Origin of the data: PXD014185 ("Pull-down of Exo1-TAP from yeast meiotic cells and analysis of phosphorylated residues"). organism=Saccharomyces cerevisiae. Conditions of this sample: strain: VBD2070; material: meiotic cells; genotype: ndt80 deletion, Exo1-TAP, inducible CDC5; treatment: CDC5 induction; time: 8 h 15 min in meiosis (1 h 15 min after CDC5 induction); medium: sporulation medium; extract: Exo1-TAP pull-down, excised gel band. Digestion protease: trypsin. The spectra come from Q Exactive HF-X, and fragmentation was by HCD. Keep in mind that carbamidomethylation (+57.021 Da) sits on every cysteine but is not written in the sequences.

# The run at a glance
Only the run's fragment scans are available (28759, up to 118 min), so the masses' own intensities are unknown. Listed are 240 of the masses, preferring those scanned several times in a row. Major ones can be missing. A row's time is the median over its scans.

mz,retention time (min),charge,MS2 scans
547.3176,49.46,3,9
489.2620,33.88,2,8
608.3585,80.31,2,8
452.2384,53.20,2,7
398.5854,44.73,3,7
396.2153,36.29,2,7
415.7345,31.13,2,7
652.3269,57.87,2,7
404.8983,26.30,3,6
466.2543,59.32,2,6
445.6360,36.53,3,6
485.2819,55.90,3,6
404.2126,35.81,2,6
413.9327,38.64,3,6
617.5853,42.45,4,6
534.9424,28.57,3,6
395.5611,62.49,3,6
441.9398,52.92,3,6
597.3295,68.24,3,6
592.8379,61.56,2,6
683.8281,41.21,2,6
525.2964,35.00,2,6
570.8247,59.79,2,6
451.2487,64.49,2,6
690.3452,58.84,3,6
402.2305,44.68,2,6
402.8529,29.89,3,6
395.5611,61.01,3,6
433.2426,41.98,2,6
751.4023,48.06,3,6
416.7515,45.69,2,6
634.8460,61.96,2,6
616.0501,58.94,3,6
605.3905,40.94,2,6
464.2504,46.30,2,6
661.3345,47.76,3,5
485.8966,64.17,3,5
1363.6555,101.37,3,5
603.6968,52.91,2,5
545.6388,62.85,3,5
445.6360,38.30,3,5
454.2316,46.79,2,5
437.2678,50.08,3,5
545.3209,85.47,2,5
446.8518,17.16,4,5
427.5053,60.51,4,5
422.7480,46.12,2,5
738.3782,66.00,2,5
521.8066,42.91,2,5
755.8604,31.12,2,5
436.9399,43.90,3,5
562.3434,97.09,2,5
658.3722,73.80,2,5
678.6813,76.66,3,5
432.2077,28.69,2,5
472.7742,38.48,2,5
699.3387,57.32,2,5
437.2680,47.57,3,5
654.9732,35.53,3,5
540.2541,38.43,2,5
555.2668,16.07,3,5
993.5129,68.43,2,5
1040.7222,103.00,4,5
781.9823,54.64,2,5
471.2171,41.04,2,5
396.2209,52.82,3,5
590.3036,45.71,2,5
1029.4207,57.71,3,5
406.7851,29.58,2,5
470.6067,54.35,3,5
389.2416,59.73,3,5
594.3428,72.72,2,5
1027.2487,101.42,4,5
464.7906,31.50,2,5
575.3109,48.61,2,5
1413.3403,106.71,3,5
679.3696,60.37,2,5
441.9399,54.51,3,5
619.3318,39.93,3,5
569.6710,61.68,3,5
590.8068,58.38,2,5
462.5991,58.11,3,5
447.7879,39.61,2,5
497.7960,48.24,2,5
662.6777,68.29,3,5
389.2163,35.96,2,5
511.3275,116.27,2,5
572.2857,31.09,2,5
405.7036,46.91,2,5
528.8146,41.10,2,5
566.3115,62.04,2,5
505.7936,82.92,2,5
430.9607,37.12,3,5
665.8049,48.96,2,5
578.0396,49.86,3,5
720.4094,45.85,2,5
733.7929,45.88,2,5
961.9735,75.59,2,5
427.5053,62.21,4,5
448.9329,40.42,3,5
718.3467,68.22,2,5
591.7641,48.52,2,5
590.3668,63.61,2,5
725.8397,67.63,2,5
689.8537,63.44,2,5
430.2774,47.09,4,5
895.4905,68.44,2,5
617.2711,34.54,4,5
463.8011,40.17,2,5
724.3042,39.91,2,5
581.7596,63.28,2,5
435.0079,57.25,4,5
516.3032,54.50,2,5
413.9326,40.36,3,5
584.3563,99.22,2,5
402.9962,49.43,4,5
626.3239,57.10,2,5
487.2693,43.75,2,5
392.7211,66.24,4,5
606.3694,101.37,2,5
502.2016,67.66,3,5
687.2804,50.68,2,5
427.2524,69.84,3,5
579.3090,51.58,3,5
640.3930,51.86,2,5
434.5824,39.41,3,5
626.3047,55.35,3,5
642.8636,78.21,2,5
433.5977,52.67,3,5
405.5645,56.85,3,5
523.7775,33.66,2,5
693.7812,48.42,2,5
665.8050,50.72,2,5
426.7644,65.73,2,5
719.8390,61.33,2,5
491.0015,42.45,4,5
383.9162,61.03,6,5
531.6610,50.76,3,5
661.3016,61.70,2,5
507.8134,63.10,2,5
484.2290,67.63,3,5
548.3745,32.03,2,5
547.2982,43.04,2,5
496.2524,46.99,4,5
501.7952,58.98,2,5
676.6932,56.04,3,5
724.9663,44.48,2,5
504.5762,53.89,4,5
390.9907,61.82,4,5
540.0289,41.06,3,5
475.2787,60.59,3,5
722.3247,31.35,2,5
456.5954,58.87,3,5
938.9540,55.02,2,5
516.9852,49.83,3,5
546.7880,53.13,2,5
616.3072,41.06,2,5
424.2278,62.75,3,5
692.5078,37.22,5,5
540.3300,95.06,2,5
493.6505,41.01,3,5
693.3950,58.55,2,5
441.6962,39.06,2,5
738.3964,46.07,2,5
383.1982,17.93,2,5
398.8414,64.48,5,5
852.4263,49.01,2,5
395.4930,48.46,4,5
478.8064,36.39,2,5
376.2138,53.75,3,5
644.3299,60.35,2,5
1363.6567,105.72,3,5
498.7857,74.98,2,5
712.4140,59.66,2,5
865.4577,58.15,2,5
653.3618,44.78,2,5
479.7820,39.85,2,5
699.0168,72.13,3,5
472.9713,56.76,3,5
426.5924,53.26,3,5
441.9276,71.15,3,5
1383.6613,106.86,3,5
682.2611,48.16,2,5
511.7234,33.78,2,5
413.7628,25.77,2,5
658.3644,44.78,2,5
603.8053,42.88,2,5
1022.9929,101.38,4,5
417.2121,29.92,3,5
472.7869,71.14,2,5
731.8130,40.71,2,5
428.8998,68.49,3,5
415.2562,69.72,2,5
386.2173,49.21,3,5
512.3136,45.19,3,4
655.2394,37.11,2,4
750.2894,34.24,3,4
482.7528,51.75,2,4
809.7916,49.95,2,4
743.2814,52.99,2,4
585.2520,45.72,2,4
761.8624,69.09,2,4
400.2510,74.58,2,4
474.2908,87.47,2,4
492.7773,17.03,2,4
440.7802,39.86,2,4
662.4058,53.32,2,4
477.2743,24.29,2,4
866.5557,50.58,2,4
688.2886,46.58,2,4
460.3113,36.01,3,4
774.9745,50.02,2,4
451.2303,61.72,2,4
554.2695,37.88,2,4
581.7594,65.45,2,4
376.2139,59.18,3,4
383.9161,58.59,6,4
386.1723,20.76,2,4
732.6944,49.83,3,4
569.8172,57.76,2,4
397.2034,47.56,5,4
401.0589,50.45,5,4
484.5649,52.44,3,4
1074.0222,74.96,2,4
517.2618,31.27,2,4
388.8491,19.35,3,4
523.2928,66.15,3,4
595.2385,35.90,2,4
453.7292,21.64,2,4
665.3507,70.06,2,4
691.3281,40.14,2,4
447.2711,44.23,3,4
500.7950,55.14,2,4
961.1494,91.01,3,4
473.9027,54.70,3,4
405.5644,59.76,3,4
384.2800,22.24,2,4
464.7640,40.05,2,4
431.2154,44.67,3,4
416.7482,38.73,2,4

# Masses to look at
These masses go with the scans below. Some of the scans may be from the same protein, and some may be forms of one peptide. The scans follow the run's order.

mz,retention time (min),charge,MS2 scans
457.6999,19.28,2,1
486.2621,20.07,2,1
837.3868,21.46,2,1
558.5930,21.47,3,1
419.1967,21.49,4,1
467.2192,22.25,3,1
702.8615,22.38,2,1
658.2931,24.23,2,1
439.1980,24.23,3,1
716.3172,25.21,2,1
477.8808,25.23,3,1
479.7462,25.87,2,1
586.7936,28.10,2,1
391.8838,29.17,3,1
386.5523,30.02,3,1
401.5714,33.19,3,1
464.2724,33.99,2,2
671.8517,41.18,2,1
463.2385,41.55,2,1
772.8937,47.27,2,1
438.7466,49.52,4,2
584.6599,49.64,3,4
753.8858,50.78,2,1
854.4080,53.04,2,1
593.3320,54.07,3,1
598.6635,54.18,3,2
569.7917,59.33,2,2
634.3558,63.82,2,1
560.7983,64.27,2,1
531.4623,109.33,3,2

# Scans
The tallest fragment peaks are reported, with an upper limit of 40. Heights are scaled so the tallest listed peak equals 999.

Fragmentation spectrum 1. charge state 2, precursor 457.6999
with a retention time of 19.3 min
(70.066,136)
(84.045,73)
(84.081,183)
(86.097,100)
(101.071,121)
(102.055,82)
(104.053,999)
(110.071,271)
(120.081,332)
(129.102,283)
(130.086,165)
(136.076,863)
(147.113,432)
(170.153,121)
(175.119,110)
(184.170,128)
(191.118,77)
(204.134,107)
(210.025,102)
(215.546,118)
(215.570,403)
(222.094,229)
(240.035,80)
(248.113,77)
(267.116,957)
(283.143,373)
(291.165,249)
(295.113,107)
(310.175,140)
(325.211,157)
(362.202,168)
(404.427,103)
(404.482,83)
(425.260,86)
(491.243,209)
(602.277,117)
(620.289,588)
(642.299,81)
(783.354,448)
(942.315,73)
Annotated peaks: 104.053 -> Imm-M | 267.116 -> a2+ | 136.076 -> Imm-Y | 620.289 -> y6+ | 783.354 -> y7+ | 147.113 -> y1+ | 129.102 -> y1-H2O+ | 291.165 -> y3+ | 491.243 -> y5+ | 84.081 -> Imm-K-NH3 | 362.202 -> y4+ | 130.086 -> y1-NH3+ | 602.277 -> y6-H2O+ | 204.134 -> y2+ | 295.113 -> b2+ | 102.055 -> Imm-E | 84.045 -> Imm-E-H2O
Interpretation: MYEEASGK (prob. 0.99)

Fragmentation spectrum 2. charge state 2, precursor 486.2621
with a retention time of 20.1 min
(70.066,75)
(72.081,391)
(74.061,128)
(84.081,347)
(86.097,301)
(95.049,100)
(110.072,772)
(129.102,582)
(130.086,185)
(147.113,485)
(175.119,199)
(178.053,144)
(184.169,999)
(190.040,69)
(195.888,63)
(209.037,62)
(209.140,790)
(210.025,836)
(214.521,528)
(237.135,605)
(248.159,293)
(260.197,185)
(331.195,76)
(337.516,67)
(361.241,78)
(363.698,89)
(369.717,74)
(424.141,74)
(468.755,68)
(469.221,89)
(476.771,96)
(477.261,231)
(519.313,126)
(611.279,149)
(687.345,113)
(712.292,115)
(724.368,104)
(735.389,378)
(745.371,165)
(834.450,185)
Annotated peaks: 209.140 -> a2+ | 110.072 -> Imm-H | 237.135 -> b2+ | 129.102 -> y1-H2O+ | 147.113 -> y1+ | 72.081 -> Imm-V | 735.389 -> y7+ | 84.081 -> Imm-K-NH3 | 86.097 -> Imm-L/I | 248.159 -> y2+ | 477.261 -> precursor-H2O++ | 834.450 -> y8+ | 130.086 -> y1-NH3+ | 611.279 -> b6+ | 74.061 -> Imm-T | 519.313 -> y5+ | 724.368 -> b7+ | 361.241 -> y3+
Interpretation: HVTDGTLTK (prob. 0.99)

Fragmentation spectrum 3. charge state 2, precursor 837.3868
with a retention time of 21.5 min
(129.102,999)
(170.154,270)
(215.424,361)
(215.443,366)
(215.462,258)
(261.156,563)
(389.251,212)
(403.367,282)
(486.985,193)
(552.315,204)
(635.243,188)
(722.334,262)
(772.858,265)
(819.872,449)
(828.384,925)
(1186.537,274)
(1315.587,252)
Annotated peaks: 129.102 -> y1-H2O+ | 828.384 -> precursor-H2O++ | 261.156 -> y2+ | 1186.537 -> y9+ | 772.858 -> y12++ | 722.334 -> y11++ | 1315.587 -> y10+ | 389.251 -> y3+ | 552.315 -> y4+
Interpretation: ETKENDEEFYKNK (prob. 0.99)

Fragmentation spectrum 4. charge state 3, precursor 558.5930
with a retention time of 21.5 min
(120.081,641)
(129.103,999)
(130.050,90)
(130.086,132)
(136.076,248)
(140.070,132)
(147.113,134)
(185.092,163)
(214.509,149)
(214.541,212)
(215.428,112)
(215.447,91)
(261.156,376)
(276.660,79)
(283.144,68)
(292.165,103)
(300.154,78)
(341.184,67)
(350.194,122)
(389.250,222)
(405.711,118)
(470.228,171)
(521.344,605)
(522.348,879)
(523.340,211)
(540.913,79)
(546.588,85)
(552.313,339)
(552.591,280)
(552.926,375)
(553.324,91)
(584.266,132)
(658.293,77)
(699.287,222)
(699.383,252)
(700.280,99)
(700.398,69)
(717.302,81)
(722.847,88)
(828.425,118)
Same neutral mass as scan 3, at another charge and at about the same time. Shared peaks include that scan's y2+, y3+ and y4+.
Annotated peaks: 129.103 -> y1-H2O+ | 120.081 -> Imm-F | 261.156 -> y2+ | 552.926 -> precursor-H2O+++ isotope | 552.313 -> y4+ | 552.591 -> precursor-H2O+++ | 699.383 -> y5+ | 136.076 -> Imm-Y | 389.250 -> y3+ | 699.287 -> b6-H2O+ | 470.228 -> b4-H2O+ | 147.113 -> y1+ | 584.266 -> b5-H2O+ | 130.086 -> y1-NH3+ | 350.194 -> y5++ | 405.711 -> y6-H2O++ | 828.425 -> y6+ | 292.165 -> int YK | 700.280 -> b6-NH3+ | 717.302 -> b6+ | 276.660 -> y4++ | 658.293 -> y10++ | 341.184 -> b3-H2O+
Interpretation: ETKENDEEFYKNK (prob. 0.99)

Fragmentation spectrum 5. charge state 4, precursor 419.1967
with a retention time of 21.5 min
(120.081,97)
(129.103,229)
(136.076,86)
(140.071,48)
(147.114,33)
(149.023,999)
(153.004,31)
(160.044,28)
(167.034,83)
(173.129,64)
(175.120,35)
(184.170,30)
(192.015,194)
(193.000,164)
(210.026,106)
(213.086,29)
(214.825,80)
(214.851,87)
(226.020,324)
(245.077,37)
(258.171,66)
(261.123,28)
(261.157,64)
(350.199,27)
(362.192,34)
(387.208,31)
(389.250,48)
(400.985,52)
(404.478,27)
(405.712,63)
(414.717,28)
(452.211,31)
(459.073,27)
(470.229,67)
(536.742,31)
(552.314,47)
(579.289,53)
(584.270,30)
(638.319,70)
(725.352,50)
The same neutral mass as scan 4, at another charge and at about the same time. Recurring here: that scan's y1+, y2+, y3+, y4+ and y5++.
Annotated peaks: 129.103 -> y1-H2O+ | 120.081 -> Imm-F | 136.076 -> Imm-Y | 470.229 -> b4-H2O+ | 261.157 -> y2+ | 405.712 -> y6-H2O++ | 389.250 -> y3+ | 552.314 -> y4+ | 147.114 -> y1+ | 536.742 -> y8++ | 584.270 -> b5-H2O+ | 213.086 -> b2-H2O+ | 414.717 -> y6++ | 350.199 -> y5++
Interpretation: ETKENDEEFYKNK (prob. 0.99)

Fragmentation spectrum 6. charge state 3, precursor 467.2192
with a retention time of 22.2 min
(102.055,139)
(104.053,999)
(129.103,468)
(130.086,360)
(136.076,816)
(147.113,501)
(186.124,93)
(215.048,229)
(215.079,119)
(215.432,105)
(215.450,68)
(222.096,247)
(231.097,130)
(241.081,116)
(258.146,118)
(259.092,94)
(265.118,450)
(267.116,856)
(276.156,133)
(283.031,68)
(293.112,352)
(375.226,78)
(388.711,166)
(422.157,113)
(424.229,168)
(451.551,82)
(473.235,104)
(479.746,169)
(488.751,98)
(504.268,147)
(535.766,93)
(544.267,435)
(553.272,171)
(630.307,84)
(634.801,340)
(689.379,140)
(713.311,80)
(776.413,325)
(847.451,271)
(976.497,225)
Compared with scan 1, the neutral mass is about 485.25 Da heavier. Shared peaks include that scan's y1+. Moved by the same mass: that scan's y2+ to 689.379 (y6+ here), y3+ to 776.413 (y7+ here), y4+ to 847.451 (y8+ here), y5+ to 976.497 (y9+ here).
Annotated peaks: 104.053 -> Imm-M | 267.116 -> a2+ | 136.076 -> Imm-Y | 147.113 -> y1+ | 129.103 -> y1-H2O+ | 265.118 -> int YE-CO | 544.267 -> y10-H2O++ | 130.086 -> y1-NH3+ | 293.112 -> int YE | 634.801 -> y11++ | 776.413 -> y7+ | 847.451 -> y8+ | 976.497 -> y9+ | 553.272 -> y10++ | 479.746 -> y9-H2O++ | 424.229 -> y8++ | 388.711 -> y7++ | 504.268 -> y4+ | 689.379 -> y6+ | 102.055 -> Imm-E | 276.156 -> y2+ | 231.097 -> int EE-CO | 258.146 -> y2-H2O+ | 241.081 -> int EE-H2O | 422.157 -> int YEE | 488.751 -> y9++ | 259.092 -> int EE | 186.124 -> int GK | 375.226 -> y3+
Interpretation: MYEEASGKEVEK (prob. 0.99)

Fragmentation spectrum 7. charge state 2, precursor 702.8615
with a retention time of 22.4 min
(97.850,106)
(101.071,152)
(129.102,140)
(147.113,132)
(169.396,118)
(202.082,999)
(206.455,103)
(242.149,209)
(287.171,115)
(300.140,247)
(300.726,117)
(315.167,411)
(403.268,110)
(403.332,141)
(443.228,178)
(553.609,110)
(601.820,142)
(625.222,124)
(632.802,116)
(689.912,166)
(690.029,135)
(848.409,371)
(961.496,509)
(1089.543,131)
Annotated peaks: 202.082 -> b2+ | 961.496 -> y8+ | 315.167 -> b3+ | 848.409 -> y7+ | 242.149 -> int LQ | 443.228 -> b4+ | 101.071 -> Imm-Q | 601.820 -> y10++ | 129.102 -> y1-H2O+ | 147.113 -> y1+ | 1089.543 -> y9+ | 287.171 -> a3+
Interpretation: SNLQLSQDENKK via the M+1 peak (prob. 0.90)

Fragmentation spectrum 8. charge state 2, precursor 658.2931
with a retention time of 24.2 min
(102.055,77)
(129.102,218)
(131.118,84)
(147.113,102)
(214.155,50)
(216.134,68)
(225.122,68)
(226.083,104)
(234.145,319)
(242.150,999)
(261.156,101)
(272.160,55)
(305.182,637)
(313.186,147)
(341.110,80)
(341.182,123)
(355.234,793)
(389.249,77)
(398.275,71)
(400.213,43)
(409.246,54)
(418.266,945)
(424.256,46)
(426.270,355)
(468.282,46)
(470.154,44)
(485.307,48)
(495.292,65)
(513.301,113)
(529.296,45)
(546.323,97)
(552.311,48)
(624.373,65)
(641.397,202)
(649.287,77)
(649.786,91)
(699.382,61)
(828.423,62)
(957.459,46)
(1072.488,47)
Against scan 4, the neutral mass is about 358.19 Da lighter. Recurring here: that scan's y1+, y2+, y3+, y4+, y5+ and y6+.
Annotated peaks: 129.102 -> y1-H2O+ | 226.083 -> b2-H2O+ | 147.113 -> y1+ | 261.156 -> y2+ | 649.786 -> precursor-NH3++ | 341.110 -> b3-H2O+ | 102.055 -> a1+ | 649.287 -> precursor-H2O++ | 389.249 -> y3+ | 828.423 -> y6+ | 699.382 -> y5+ | 552.311 -> y4+ | 1072.488 -> y8+ | 957.459 -> y7+ | 470.154 -> b4-H2O+
Interpretation: ENDEEFYKNK (prob. 0.99)

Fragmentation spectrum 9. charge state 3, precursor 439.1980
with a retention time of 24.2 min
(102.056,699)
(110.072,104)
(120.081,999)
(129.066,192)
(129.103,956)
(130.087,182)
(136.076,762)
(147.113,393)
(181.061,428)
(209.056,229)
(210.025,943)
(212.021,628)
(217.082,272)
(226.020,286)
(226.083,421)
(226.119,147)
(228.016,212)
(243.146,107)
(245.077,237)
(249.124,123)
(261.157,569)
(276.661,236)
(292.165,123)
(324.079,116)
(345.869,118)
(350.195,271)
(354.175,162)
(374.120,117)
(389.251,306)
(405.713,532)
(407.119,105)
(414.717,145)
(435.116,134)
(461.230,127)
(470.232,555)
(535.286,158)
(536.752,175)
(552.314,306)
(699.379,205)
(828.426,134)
The same neutral mass as scan 8, in a different charge state and at about the same time. Shared peaks include that scan's y1+, y2+, y3+, y4+, y5+ and y6+.
Annotated peaks: 120.081 -> Imm-F | 129.103 -> y1-H2O+ | 136.076 -> Imm-Y | 102.056 -> a1+ | 261.157 -> y2+ | 470.232 -> y7-H2O++ | 405.713 -> y6-H2O++ | 226.083 -> b2-H2O+ | 147.113 -> y1+ | 389.251 -> y3+ | 552.314 -> y4+ | 217.082 -> int DE-CO | 350.195 -> y5++ | 245.077 -> int DE | 276.661 -> y4++ | 699.379 -> y5+ | 130.087 -> y1-NH3+ | 536.752 -> y8++ | 535.286 -> y4-NH3+ | 414.717 -> y6++ | 828.426 -> y6+ | 292.165 -> int YK | 374.120 -> int DEE | 243.146 -> y2-H2O+
Interpretation: ENDEEFYKNK (prob. 0.99)

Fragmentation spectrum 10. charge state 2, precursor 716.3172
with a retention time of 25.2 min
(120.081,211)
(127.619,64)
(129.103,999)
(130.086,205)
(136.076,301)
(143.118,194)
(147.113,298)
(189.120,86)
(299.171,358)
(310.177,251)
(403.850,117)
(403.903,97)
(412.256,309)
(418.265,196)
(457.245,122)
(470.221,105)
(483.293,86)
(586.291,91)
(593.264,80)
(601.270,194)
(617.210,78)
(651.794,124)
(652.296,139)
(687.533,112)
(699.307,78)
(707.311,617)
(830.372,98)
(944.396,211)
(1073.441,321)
Compared with scan 4, the neutral mass is about 242.14 Da lighter. Shared peaks include scan 4's y1+. Moved by the same mass: scan 4's y4+ to 310.177 (y2+ here), y5+ to 457.245 (y3+ here), y6+ to 586.291 (y4+ here).
Annotated peaks: 129.103 -> y1-H2O+ | 707.311 -> precursor-H2O++ | 1073.441 -> y8+ | 136.076 -> Imm-Y | 147.113 -> y1+ | 310.177 -> y2+ | 944.396 -> y7+ | 120.081 -> Imm-F | 130.086 -> y1-NH3+ | 601.270 -> y9++ | 652.296 -> y10++ isotope | 651.794 -> y10++ | 457.245 -> y3+ | 470.221 -> b4-H2O+ | 830.372 -> y6+ | 586.291 -> y4+ | 699.307 -> b6-H2O+
Interpretation: ETKENDEEFYK (prob. 0.99)

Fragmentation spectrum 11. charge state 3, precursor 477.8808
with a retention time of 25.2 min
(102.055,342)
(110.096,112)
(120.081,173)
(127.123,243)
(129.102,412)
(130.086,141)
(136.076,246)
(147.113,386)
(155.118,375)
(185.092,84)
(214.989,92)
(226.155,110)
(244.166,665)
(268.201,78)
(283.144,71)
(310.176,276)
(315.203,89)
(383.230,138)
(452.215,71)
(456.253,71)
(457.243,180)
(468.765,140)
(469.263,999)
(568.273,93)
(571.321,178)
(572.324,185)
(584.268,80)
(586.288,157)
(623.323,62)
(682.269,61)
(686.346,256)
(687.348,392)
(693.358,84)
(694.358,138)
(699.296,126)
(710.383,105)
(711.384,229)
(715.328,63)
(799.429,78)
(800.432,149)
Same neutral mass as scan 10, in a different charge state and at about the same time. The peaks in common include that scan's y1+, y2+, y3+ and y4+.
Annotated peaks: 129.102 -> y1-H2O+ | 147.113 -> y1+ | 102.055 -> a1+ | 310.176 -> y2+ | 136.076 -> Imm-Y | 457.243 -> y3+ | 120.081 -> Imm-F | 586.288 -> y4+ | 130.086 -> y1-NH3+ | 699.296 -> b6-H2O+ | 568.273 -> y4-H2O+ | 584.268 -> b5-H2O+ | 715.328 -> y5+
Interpretation: ETKENDEEFYK (prob. 0.99)

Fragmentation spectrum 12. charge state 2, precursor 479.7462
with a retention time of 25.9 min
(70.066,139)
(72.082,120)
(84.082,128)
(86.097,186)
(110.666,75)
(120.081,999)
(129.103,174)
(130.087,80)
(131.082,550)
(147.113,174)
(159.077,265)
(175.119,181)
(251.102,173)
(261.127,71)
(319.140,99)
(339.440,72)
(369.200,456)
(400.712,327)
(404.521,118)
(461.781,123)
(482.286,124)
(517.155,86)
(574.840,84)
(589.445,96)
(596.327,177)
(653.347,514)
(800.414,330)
Annotated peaks: 120.081 -> Imm-F | 131.082 -> a2+ | 653.347 -> y6+ | 369.200 -> y3+ | 800.414 -> y7+ | 400.712 -> y7++ | 159.077 -> b2+ | 86.097 -> Imm-L/I | 175.119 -> y1+ | 596.327 -> y5+ | 482.286 -> y4+ | 319.140 -> int FGN
Interpretation: SAFGNIGHR (prob. 0.99)

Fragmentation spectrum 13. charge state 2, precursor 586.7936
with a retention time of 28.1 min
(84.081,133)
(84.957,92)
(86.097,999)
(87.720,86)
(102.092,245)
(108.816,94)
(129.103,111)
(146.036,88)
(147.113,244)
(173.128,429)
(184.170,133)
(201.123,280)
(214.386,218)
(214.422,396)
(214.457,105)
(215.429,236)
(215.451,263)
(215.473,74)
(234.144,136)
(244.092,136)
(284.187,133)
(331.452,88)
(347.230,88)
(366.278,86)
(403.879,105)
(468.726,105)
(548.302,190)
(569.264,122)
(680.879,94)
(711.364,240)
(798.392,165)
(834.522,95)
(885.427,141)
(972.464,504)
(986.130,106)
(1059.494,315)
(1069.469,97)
Annotated peaks: 86.097 -> Imm-L/I | 972.464 -> y10+ | 173.128 -> a2+ | 1059.494 -> y11+ | 201.123 -> b2+ | 147.113 -> y1+ | 711.364 -> y7+ | 548.302 -> y6+ | 798.392 -> y8+ | 885.427 -> y9+ | 234.144 -> y2+ | 84.081 -> Imm-K-NH3 | 129.103 -> y1-H2O+ | 347.230 -> y3+
Interpretation: LSSSSYGGSISK (prob. 0.99)

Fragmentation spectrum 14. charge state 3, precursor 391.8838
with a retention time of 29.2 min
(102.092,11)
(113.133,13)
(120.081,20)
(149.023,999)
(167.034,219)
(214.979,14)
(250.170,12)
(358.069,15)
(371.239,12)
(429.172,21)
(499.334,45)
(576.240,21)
Annotated peaks: 499.334 -> y4+ | 576.240 -> b4+ | 429.172 -> b3+ | 120.081 -> Imm-F | 250.170 -> y4++
Interpretation: (ac)-DDRFVPVRK (prob. 0.35); none of these (prob. 0.65)

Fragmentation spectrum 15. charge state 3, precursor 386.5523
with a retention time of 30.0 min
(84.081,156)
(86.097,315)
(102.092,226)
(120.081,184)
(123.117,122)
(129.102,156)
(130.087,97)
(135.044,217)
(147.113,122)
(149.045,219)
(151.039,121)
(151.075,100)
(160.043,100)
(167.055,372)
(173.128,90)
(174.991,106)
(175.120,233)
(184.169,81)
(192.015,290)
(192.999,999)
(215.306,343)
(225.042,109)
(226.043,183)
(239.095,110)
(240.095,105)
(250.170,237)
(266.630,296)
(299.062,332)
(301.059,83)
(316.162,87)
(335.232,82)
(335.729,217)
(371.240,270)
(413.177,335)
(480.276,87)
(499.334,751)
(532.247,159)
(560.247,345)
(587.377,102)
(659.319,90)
Annotated peaks: 499.334 -> y4+ | 560.247 -> b4+ | 413.177 -> b3+ | 250.170 -> y4++ | 120.081 -> Imm-F | 532.247 -> a4+ | 84.081 -> Imm-K-NH3 | 129.102 -> y1-H2O+ | 147.113 -> y1+ | 130.087 -> y1-NH3+ | 659.319 -> b5+
Interpretation: (+26)-DDRFVPVRK (prob. 0.75); none of these (prob. 0.25)

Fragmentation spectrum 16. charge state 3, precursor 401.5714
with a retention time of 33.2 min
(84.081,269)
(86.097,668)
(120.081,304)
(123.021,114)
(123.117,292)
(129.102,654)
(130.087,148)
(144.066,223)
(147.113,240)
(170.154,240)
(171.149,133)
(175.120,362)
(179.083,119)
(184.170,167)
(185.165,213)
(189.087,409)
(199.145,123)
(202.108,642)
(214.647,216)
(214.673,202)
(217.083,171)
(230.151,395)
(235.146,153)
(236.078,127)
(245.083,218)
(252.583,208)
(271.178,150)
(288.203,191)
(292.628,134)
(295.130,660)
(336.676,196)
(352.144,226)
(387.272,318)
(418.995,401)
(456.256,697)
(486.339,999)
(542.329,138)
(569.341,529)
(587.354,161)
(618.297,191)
Annotated peaks: 486.339 -> y4+ | 86.097 -> Imm-L/I | 175.120 -> y1+ | 387.272 -> y3+ | 120.081 -> Imm-F | 84.081 -> Imm-K-NH3 | 288.203 -> y2+ | 618.297 -> b6+ | 271.178 -> y2-NH3+
Interpretation: FKGNNGVVVLR (prob. 0.99)

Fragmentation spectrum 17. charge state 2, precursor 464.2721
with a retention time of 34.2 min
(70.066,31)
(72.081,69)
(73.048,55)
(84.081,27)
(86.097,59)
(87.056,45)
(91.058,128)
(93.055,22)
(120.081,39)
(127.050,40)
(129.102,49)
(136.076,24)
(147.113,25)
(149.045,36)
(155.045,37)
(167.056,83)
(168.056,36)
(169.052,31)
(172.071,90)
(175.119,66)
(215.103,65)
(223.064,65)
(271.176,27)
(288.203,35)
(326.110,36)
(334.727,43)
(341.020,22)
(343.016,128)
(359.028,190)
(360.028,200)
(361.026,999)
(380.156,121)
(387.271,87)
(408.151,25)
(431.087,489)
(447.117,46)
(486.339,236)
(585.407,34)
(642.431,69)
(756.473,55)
Against scan 16, the neutral mass is about 275.16 Da lighter. Shared peaks include that scan's y1+, y2+, y3+ and y4+.
Annotated peaks: 486.339 -> y4+ | 172.071 -> b2+ | 387.271 -> y3+ | 642.431 -> y6+ | 72.081 -> Imm-V | 175.119 -> y1+ | 86.097 -> Imm-L/I | 756.473 -> y7+ | 87.056 -> Imm-N | 155.045 -> b2-NH3+ | 326.110 -> b4-NH3+ | 288.203 -> y2+ | 585.407 -> y5+ | 271.176 -> y2-NH3+
Interpretation: GNNGVVVLR (prob. 0.99)

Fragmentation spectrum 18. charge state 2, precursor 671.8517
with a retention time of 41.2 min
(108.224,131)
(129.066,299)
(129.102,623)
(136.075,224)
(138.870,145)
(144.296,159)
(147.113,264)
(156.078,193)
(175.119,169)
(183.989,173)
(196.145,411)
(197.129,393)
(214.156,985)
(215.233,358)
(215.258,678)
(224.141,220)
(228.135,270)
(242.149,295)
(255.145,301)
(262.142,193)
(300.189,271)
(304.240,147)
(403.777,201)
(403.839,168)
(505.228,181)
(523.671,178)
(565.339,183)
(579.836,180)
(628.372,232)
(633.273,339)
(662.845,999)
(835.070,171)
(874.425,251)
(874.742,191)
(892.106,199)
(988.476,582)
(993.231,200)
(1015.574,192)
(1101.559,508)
Annotated peaks: 662.845 -> precursor-H2O++ | 214.156 -> a2+ | 129.102 -> y1-H2O+ | 988.476 -> y8+ | 1101.559 -> y9+ | 633.273 -> y5+ | 242.149 -> b2+ | 228.135 -> int LN | 147.113 -> y1+ | 874.425 -> y7+ | 224.141 -> b2-H2O+ | 262.142 -> y2+ | 565.339 -> b5-NH3+ | 505.228 -> y4+
Interpretation: QILNLQQENDK (prob. 0.99)

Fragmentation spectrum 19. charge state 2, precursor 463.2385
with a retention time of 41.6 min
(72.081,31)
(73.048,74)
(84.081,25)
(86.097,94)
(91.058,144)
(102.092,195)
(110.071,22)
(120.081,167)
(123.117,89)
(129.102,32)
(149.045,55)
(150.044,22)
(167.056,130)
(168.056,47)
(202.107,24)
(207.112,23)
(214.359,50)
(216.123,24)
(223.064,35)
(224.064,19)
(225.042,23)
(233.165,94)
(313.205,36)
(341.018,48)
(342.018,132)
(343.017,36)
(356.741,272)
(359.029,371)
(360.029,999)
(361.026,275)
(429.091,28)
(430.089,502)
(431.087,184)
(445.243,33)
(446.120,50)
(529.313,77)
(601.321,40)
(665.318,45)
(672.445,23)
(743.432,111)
Annotated peaks: 120.081 -> Imm-F | 233.165 -> a2+ | 86.097 -> Imm-L/I | 665.318 -> y5+ | 601.321 -> y5-CH4SO+ | 129.102 -> y1-H2O+ | 84.081 -> Imm-K-NH3
Interpretation: FILEEM(ox)K (prob. 0.60); none of these (prob. 0.40)

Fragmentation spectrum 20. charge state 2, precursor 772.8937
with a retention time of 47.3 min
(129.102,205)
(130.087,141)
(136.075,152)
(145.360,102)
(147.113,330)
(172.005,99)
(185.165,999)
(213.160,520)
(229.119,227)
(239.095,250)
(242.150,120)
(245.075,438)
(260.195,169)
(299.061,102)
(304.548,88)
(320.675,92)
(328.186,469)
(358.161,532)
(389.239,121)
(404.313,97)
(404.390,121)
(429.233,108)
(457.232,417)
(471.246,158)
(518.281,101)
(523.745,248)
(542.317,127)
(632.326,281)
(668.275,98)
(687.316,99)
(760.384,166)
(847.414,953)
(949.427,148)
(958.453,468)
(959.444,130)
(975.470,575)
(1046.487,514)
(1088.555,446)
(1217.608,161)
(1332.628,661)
Annotated peaks: 185.165 -> a2+ | 847.414 -> y7+ | 1332.628 -> y11+ | 975.470 -> y8+ | 358.161 -> int LDE | 213.160 -> b2+ | 328.186 -> b3+ | 958.453 -> y8-NH3+ | 1088.555 -> y9+ | 245.075 -> int DE | 457.232 -> b4+ | 147.113 -> y1+ | 632.326 -> y5+ | 229.119 -> int LD | 129.102 -> y1-H2O+ | 260.195 -> y2+ | 760.384 -> y6+ | 1217.608 -> y10+ | 471.246 -> int LDEL | 130.087 -> y1-NH3+ | 389.239 -> y3+ | 242.150 -> int LQ | 429.233 -> a4+ | 518.281 -> y4+
Interpretation: VLDELQSQNEEIK (prob. 0.99)

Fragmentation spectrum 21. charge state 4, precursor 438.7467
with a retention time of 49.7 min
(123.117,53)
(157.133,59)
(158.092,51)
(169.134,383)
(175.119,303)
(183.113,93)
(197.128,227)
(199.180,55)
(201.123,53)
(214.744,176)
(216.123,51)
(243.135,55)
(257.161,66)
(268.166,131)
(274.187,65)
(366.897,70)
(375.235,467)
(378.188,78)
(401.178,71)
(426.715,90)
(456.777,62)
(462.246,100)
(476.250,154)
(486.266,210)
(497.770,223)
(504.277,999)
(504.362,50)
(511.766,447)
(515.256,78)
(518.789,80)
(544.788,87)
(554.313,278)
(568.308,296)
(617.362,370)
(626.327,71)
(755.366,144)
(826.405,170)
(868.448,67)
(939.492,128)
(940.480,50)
Annotated peaks: 504.277 -> y4+ | 375.235 -> y3+ | 511.766 -> b9++ | 169.134 -> int PV-CO | 617.362 -> y5+ | 175.119 -> y1+ | 568.308 -> b10++ | 197.128 -> int PV | 486.266 -> y4-H2O+ | 476.250 -> b8++ | 755.366 -> b6+ | 268.166 -> int PVA | 183.113 -> int TV-H2O | 426.715 -> b7++ | 378.188 -> b6++ | 626.327 -> b5+ | 401.178 -> b3+ | 257.161 -> y2-NH3+ | 274.187 -> y2+ | 243.135 -> int IE | 201.123 -> int TV | 158.092 -> y1-NH3+
Interpretation: DREPKEPVALIETVR (prob. 0.99)

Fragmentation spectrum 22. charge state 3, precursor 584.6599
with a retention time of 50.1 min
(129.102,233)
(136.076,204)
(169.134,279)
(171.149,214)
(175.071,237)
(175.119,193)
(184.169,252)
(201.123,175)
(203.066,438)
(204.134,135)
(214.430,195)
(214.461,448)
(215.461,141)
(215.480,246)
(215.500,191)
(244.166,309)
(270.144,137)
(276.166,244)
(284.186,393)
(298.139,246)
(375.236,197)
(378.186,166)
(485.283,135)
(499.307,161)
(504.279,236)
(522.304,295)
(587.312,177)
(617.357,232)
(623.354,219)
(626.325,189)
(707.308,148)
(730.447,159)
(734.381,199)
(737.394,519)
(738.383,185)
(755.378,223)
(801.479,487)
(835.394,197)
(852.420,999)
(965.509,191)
The same neutral mass as scan 21, in a different charge state and at about the same time. The peaks in common include that scan's b5+, b6+, b6++, y1+, y3+, y4+ and y5+.
Annotated peaks: 852.420 -> b7+ | 801.479 -> y7+ | 504.279 -> y4+ | 617.357 -> y5+ | 755.378 -> b6+ | 375.236 -> y3+ | 835.394 -> b7-NH3+ | 175.119 -> y1+ | 626.325 -> b5+ | 378.186 -> b6++ | 499.307 -> y9++ | 730.447 -> y6+
Interpretation: DREPKEPVALIETVR (prob. 0.99)

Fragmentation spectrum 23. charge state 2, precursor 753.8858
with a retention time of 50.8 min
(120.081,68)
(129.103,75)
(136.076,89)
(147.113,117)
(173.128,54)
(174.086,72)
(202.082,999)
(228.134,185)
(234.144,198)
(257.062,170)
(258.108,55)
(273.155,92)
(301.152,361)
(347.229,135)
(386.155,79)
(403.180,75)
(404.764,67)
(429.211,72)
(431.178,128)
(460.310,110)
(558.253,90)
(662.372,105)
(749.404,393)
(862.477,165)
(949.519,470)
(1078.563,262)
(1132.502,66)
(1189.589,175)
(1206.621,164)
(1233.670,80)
Annotated peaks: 202.082 -> b2+ | 949.519 -> y9+ | 749.404 -> y7+ | 301.152 -> b3+ | 1078.563 -> y10+ | 234.144 -> y2+ | 228.134 -> int VQ | 1189.589 -> y11-NH3+ | 1206.621 -> y11+ | 347.229 -> y3+ | 147.113 -> y1+ | 460.310 -> y4+ | 662.372 -> y6+ | 273.155 -> a3+ | 558.253 -> b5+ | 403.180 -> int ISSD | 129.103 -> y1-H2O+ | 174.086 -> a2+ | 429.211 -> b4+ | 258.108 -> int QE
Interpretation: SNVQESISSDIISK (prob. 0.99)

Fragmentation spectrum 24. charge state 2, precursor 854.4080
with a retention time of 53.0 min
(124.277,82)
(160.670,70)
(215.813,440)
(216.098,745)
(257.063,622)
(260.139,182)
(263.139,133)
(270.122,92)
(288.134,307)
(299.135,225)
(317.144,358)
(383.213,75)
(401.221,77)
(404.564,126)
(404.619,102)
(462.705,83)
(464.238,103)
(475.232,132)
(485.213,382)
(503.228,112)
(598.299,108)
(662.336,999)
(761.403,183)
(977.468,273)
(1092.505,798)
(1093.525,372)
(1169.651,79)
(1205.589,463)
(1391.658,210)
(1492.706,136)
Annotated peaks: 662.336 -> y6+ | 1092.505 -> y10+ | 216.098 -> b2+ | 1205.589 -> y11+ | 485.213 -> b4-H2O+ | 317.144 -> b3+ | 288.134 -> int TW | 977.468 -> y9+ | 299.135 -> b3-H2O+ | 1391.658 -> y12+ | 761.403 -> y7+ | 260.139 -> int TW-CO | 1492.706 -> y13+ | 475.232 -> a4+ | 503.228 -> b4+ | 598.299 -> b5-H2O+ | 464.238 -> y4+ | 270.122 -> int TW-H2O | 401.221 -> int TWI
Interpretation: SQTWIDSEVPTSTEK (prob. 0.99)

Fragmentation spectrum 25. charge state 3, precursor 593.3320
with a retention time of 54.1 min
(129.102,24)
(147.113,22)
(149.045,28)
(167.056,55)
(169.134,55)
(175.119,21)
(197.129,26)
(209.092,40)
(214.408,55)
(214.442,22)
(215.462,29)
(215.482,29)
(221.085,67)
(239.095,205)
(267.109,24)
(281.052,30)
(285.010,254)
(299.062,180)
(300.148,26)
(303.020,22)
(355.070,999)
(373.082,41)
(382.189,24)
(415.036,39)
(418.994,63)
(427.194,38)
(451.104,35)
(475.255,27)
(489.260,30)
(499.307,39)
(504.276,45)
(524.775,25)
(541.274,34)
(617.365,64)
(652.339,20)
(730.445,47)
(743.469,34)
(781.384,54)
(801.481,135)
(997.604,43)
Relative to scan 22, the neutral mass is about 26.02 Da heavier. Shared peaks include scan 22's y1+, y4+, y5+, y6+, y7+ and y9++. Shifted by that mass: scan 22's b5+ to 652.339, b6+ to 781.384.
Annotated peaks: 801.481 -> y7+ | 617.365 -> y5+ | 781.384 -> b6+ | 730.445 -> y6+ | 504.276 -> y4+ | 997.604 -> y9+ | 499.307 -> y9++ | 427.194 -> b3+ | 489.260 -> b8++ | 524.775 -> b9++ | 382.189 -> b6-H2O++ | 175.119 -> y1+ | 652.339 -> b5+
Interpretation: (+26)-DREPKEPVALIETVR (prob. 0.70); none of these (prob. 0.30)

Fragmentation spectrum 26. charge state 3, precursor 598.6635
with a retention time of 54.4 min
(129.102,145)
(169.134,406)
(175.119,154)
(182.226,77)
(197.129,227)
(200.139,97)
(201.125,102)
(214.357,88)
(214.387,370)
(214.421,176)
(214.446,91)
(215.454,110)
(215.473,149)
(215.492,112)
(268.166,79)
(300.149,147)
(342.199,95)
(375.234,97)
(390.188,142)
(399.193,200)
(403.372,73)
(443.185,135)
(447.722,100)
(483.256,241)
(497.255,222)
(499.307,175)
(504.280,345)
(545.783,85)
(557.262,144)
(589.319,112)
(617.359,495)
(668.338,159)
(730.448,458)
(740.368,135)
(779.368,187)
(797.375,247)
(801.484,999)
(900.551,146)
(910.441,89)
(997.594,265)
Against scan 22, this peptide measures about 42.01 Da heavier. Recurring here: that scan's y1+, y3+, y4+, y5+, y6+, y7+ and y9++. Moved by the same mass, divided by the ion's charge: that scan's b5+ to 668.338, b6+ to 797.375, b6++ to 399.193.
Annotated peaks: 801.484 -> y7+ | 617.359 -> y5+ | 730.448 -> y6+ | 169.134 -> int PV-CO | 504.280 -> y4+ | 997.594 -> y9+ | 797.375 -> b6+ | 197.129 -> int PV | 497.255 -> b8++ | 399.193 -> b6++ | 779.368 -> b6-H2O+ | 499.307 -> y9++ | 668.338 -> b5+ | 175.119 -> y1+ | 900.551 -> y8+ | 390.188 -> b6-H2O++ | 443.185 -> b3+ | 589.319 -> b10++ | 201.125 -> int TV | 447.722 -> b7++ | 375.234 -> y3+ | 268.166 -> int PVA
Interpretation: (ac)-DREPKEPVALIETVR (prob. 0.85); none of these (prob. 0.15)

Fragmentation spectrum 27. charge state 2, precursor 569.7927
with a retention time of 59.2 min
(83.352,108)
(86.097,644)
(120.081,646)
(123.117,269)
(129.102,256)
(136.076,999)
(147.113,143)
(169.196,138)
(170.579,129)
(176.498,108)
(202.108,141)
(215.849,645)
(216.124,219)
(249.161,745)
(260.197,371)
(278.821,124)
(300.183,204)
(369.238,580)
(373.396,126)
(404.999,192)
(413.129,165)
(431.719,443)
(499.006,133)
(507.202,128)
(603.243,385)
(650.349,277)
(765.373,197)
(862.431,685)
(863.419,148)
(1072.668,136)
Annotated peaks: 136.076 -> Imm-Y | 249.161 -> a2+ | 862.431 -> y7+ | 120.081 -> Imm-F | 86.097 -> Imm-L/I | 431.719 -> y7++ | 603.243 -> int PDFQD | 260.197 -> y2+ | 650.349 -> y5+ | 129.102 -> y1-H2O+ | 765.373 -> y6+ | 147.113 -> y1+
Interpretation: LYPDFQDIK (prob. 0.90)

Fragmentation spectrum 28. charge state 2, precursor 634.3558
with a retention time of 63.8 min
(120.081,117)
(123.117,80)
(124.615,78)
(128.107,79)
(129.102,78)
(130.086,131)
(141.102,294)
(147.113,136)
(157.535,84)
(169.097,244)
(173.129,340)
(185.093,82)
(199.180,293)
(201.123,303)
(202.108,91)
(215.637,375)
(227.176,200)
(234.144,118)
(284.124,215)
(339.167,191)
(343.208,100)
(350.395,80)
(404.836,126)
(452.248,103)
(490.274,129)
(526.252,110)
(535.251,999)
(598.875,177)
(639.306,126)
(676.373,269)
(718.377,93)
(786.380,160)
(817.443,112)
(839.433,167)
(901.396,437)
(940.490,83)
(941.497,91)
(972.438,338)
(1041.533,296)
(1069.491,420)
Annotated peaks: 1041.533 -> y9+ | 199.180 -> a2+ | 676.373 -> y6+ | 227.176 -> b2+ | 839.433 -> y7+ | 490.274 -> y4+ | 120.081 -> Imm-F | 343.208 -> y3+ | 941.497 -> y8+ isotope | 940.490 -> y8+
Interpretation: ILTTYSVFPAR (prob. 0.95)

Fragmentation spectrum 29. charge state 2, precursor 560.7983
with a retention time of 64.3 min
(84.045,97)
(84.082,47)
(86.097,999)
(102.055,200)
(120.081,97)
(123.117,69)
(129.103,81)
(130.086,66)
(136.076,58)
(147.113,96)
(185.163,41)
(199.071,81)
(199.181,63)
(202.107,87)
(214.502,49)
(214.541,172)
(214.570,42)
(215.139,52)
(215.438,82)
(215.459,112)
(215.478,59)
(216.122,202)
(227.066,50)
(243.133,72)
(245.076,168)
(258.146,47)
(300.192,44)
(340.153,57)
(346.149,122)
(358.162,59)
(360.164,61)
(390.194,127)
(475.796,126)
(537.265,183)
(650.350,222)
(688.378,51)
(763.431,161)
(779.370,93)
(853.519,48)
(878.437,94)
Annotated peaks: 86.097 -> Imm-L/I | 650.350 -> y5+ | 102.055 -> a1+ | 537.265 -> y4+ | 245.076 -> b2+ | 763.431 -> y6+ | 390.194 -> y3+ | 120.081 -> Imm-F | 84.045 -> Imm-E-H2O | 147.113 -> y1+ | 129.103 -> y1-H2O+ | 130.086 -> y1-NH3+ | 358.162 -> b3+ | 340.153 -> b3-H2O+ | 227.066 -> b2-H2O+ | 84.082 -> Imm-K-NH3 | 258.146 -> y2-H2O+
Interpretation: EDILLFNEK (prob. 0.99)

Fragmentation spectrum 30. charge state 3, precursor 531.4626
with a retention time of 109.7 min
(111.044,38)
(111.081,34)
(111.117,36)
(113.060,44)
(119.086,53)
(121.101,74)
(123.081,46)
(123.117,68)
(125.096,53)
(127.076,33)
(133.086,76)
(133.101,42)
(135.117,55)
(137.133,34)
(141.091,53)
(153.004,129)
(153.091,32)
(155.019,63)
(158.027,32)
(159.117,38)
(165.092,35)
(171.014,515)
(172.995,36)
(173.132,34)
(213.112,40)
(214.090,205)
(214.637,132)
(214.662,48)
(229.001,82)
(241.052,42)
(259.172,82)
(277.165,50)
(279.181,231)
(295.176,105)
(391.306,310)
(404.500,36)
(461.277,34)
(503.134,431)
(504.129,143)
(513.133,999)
Annotated peaks: -
Interpretation: unassigned

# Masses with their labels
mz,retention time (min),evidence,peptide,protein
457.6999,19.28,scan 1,MYEEASGK,RPN2
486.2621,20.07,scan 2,HVTDGTLTK,ADY3
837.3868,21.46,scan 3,ETKENDEEFYKNK,RPN2
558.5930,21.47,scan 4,ETKENDEEFYKNK,RPN2
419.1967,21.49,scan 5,ETKENDEEFYKNK,RPN2
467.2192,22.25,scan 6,MYEEASGKEVEK,RPN2
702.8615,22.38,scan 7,SNLQLSQDENKK via the M+1 peak,ADY3
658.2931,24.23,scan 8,ENDEEFYKNK,RPN2
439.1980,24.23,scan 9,ENDEEFYKNK,RPN2
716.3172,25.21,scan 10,ETKENDEEFYK,RPN2
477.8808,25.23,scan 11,ETKENDEEFYK,RPN2
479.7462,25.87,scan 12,SAFGNIGHR,SYP1
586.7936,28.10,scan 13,LSSSSYGGSISK,ADY3
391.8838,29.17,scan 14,(ac)-DDRFVPVRK (only a guess),"RPN2, if the peptide is right"
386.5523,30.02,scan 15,(+26)-DDRFVPVRK (uncertain),"RPN2, if the peptide is right"
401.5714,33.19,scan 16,FKGNNGVVVLR,RPN2
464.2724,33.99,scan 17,GNNGVVVLR,RPN2
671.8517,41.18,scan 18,QILNLQQENDK,ADY3
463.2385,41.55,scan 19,FILEEM(ox)K (uncertain),"ADY3, if the peptide is right"
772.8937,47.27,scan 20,VLDELQSQNEEIK,ADY3
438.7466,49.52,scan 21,DREPKEPVALIETVR,RPN2
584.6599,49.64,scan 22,DREPKEPVALIETVR,RPN2
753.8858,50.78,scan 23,SNVQESISSDIISK,ADY3
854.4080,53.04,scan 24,SQTWIDSEVPTSTEK,ADY3
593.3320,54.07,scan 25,(+26)-DREPKEPVALIETVR (uncertain),"RPN2, if the peptide is right"
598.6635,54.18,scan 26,(ac)-DREPKEPVALIETVR,RPN2
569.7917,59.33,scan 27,LYPDFQDIK,ADY3
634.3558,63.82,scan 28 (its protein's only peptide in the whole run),ILTTYSVFPAR,TUB4 (rests on one peptide)
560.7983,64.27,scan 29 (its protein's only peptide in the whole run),EDILLFNEK,SHE4 (rests on one peptide)
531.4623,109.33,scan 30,not assigned,-

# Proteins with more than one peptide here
- Scans 1, 3, 4, 5, 6, 8, 9, 10, 11, 16, 17, 21, 22 and 26: 8 peptides of 26S proteasome regulatory subunit RPN2 (RPN2, P32565). These scans cover residues 787-798, 848-860 and 896-921 of its 945 residues. Scans 14, 15 and 25 may belong here too.
- Scans 2, 7, 13, 18, 20, 23, 24 and 27: 8 peptides of Accumulates dyads protein 3 (ADY3, Q07732). These scans cover residues 29-37, 49-77, 232-243, 250-262, 371-381, 405-416 and 469-477 of its 790 residues. Scan 19 may belong here too.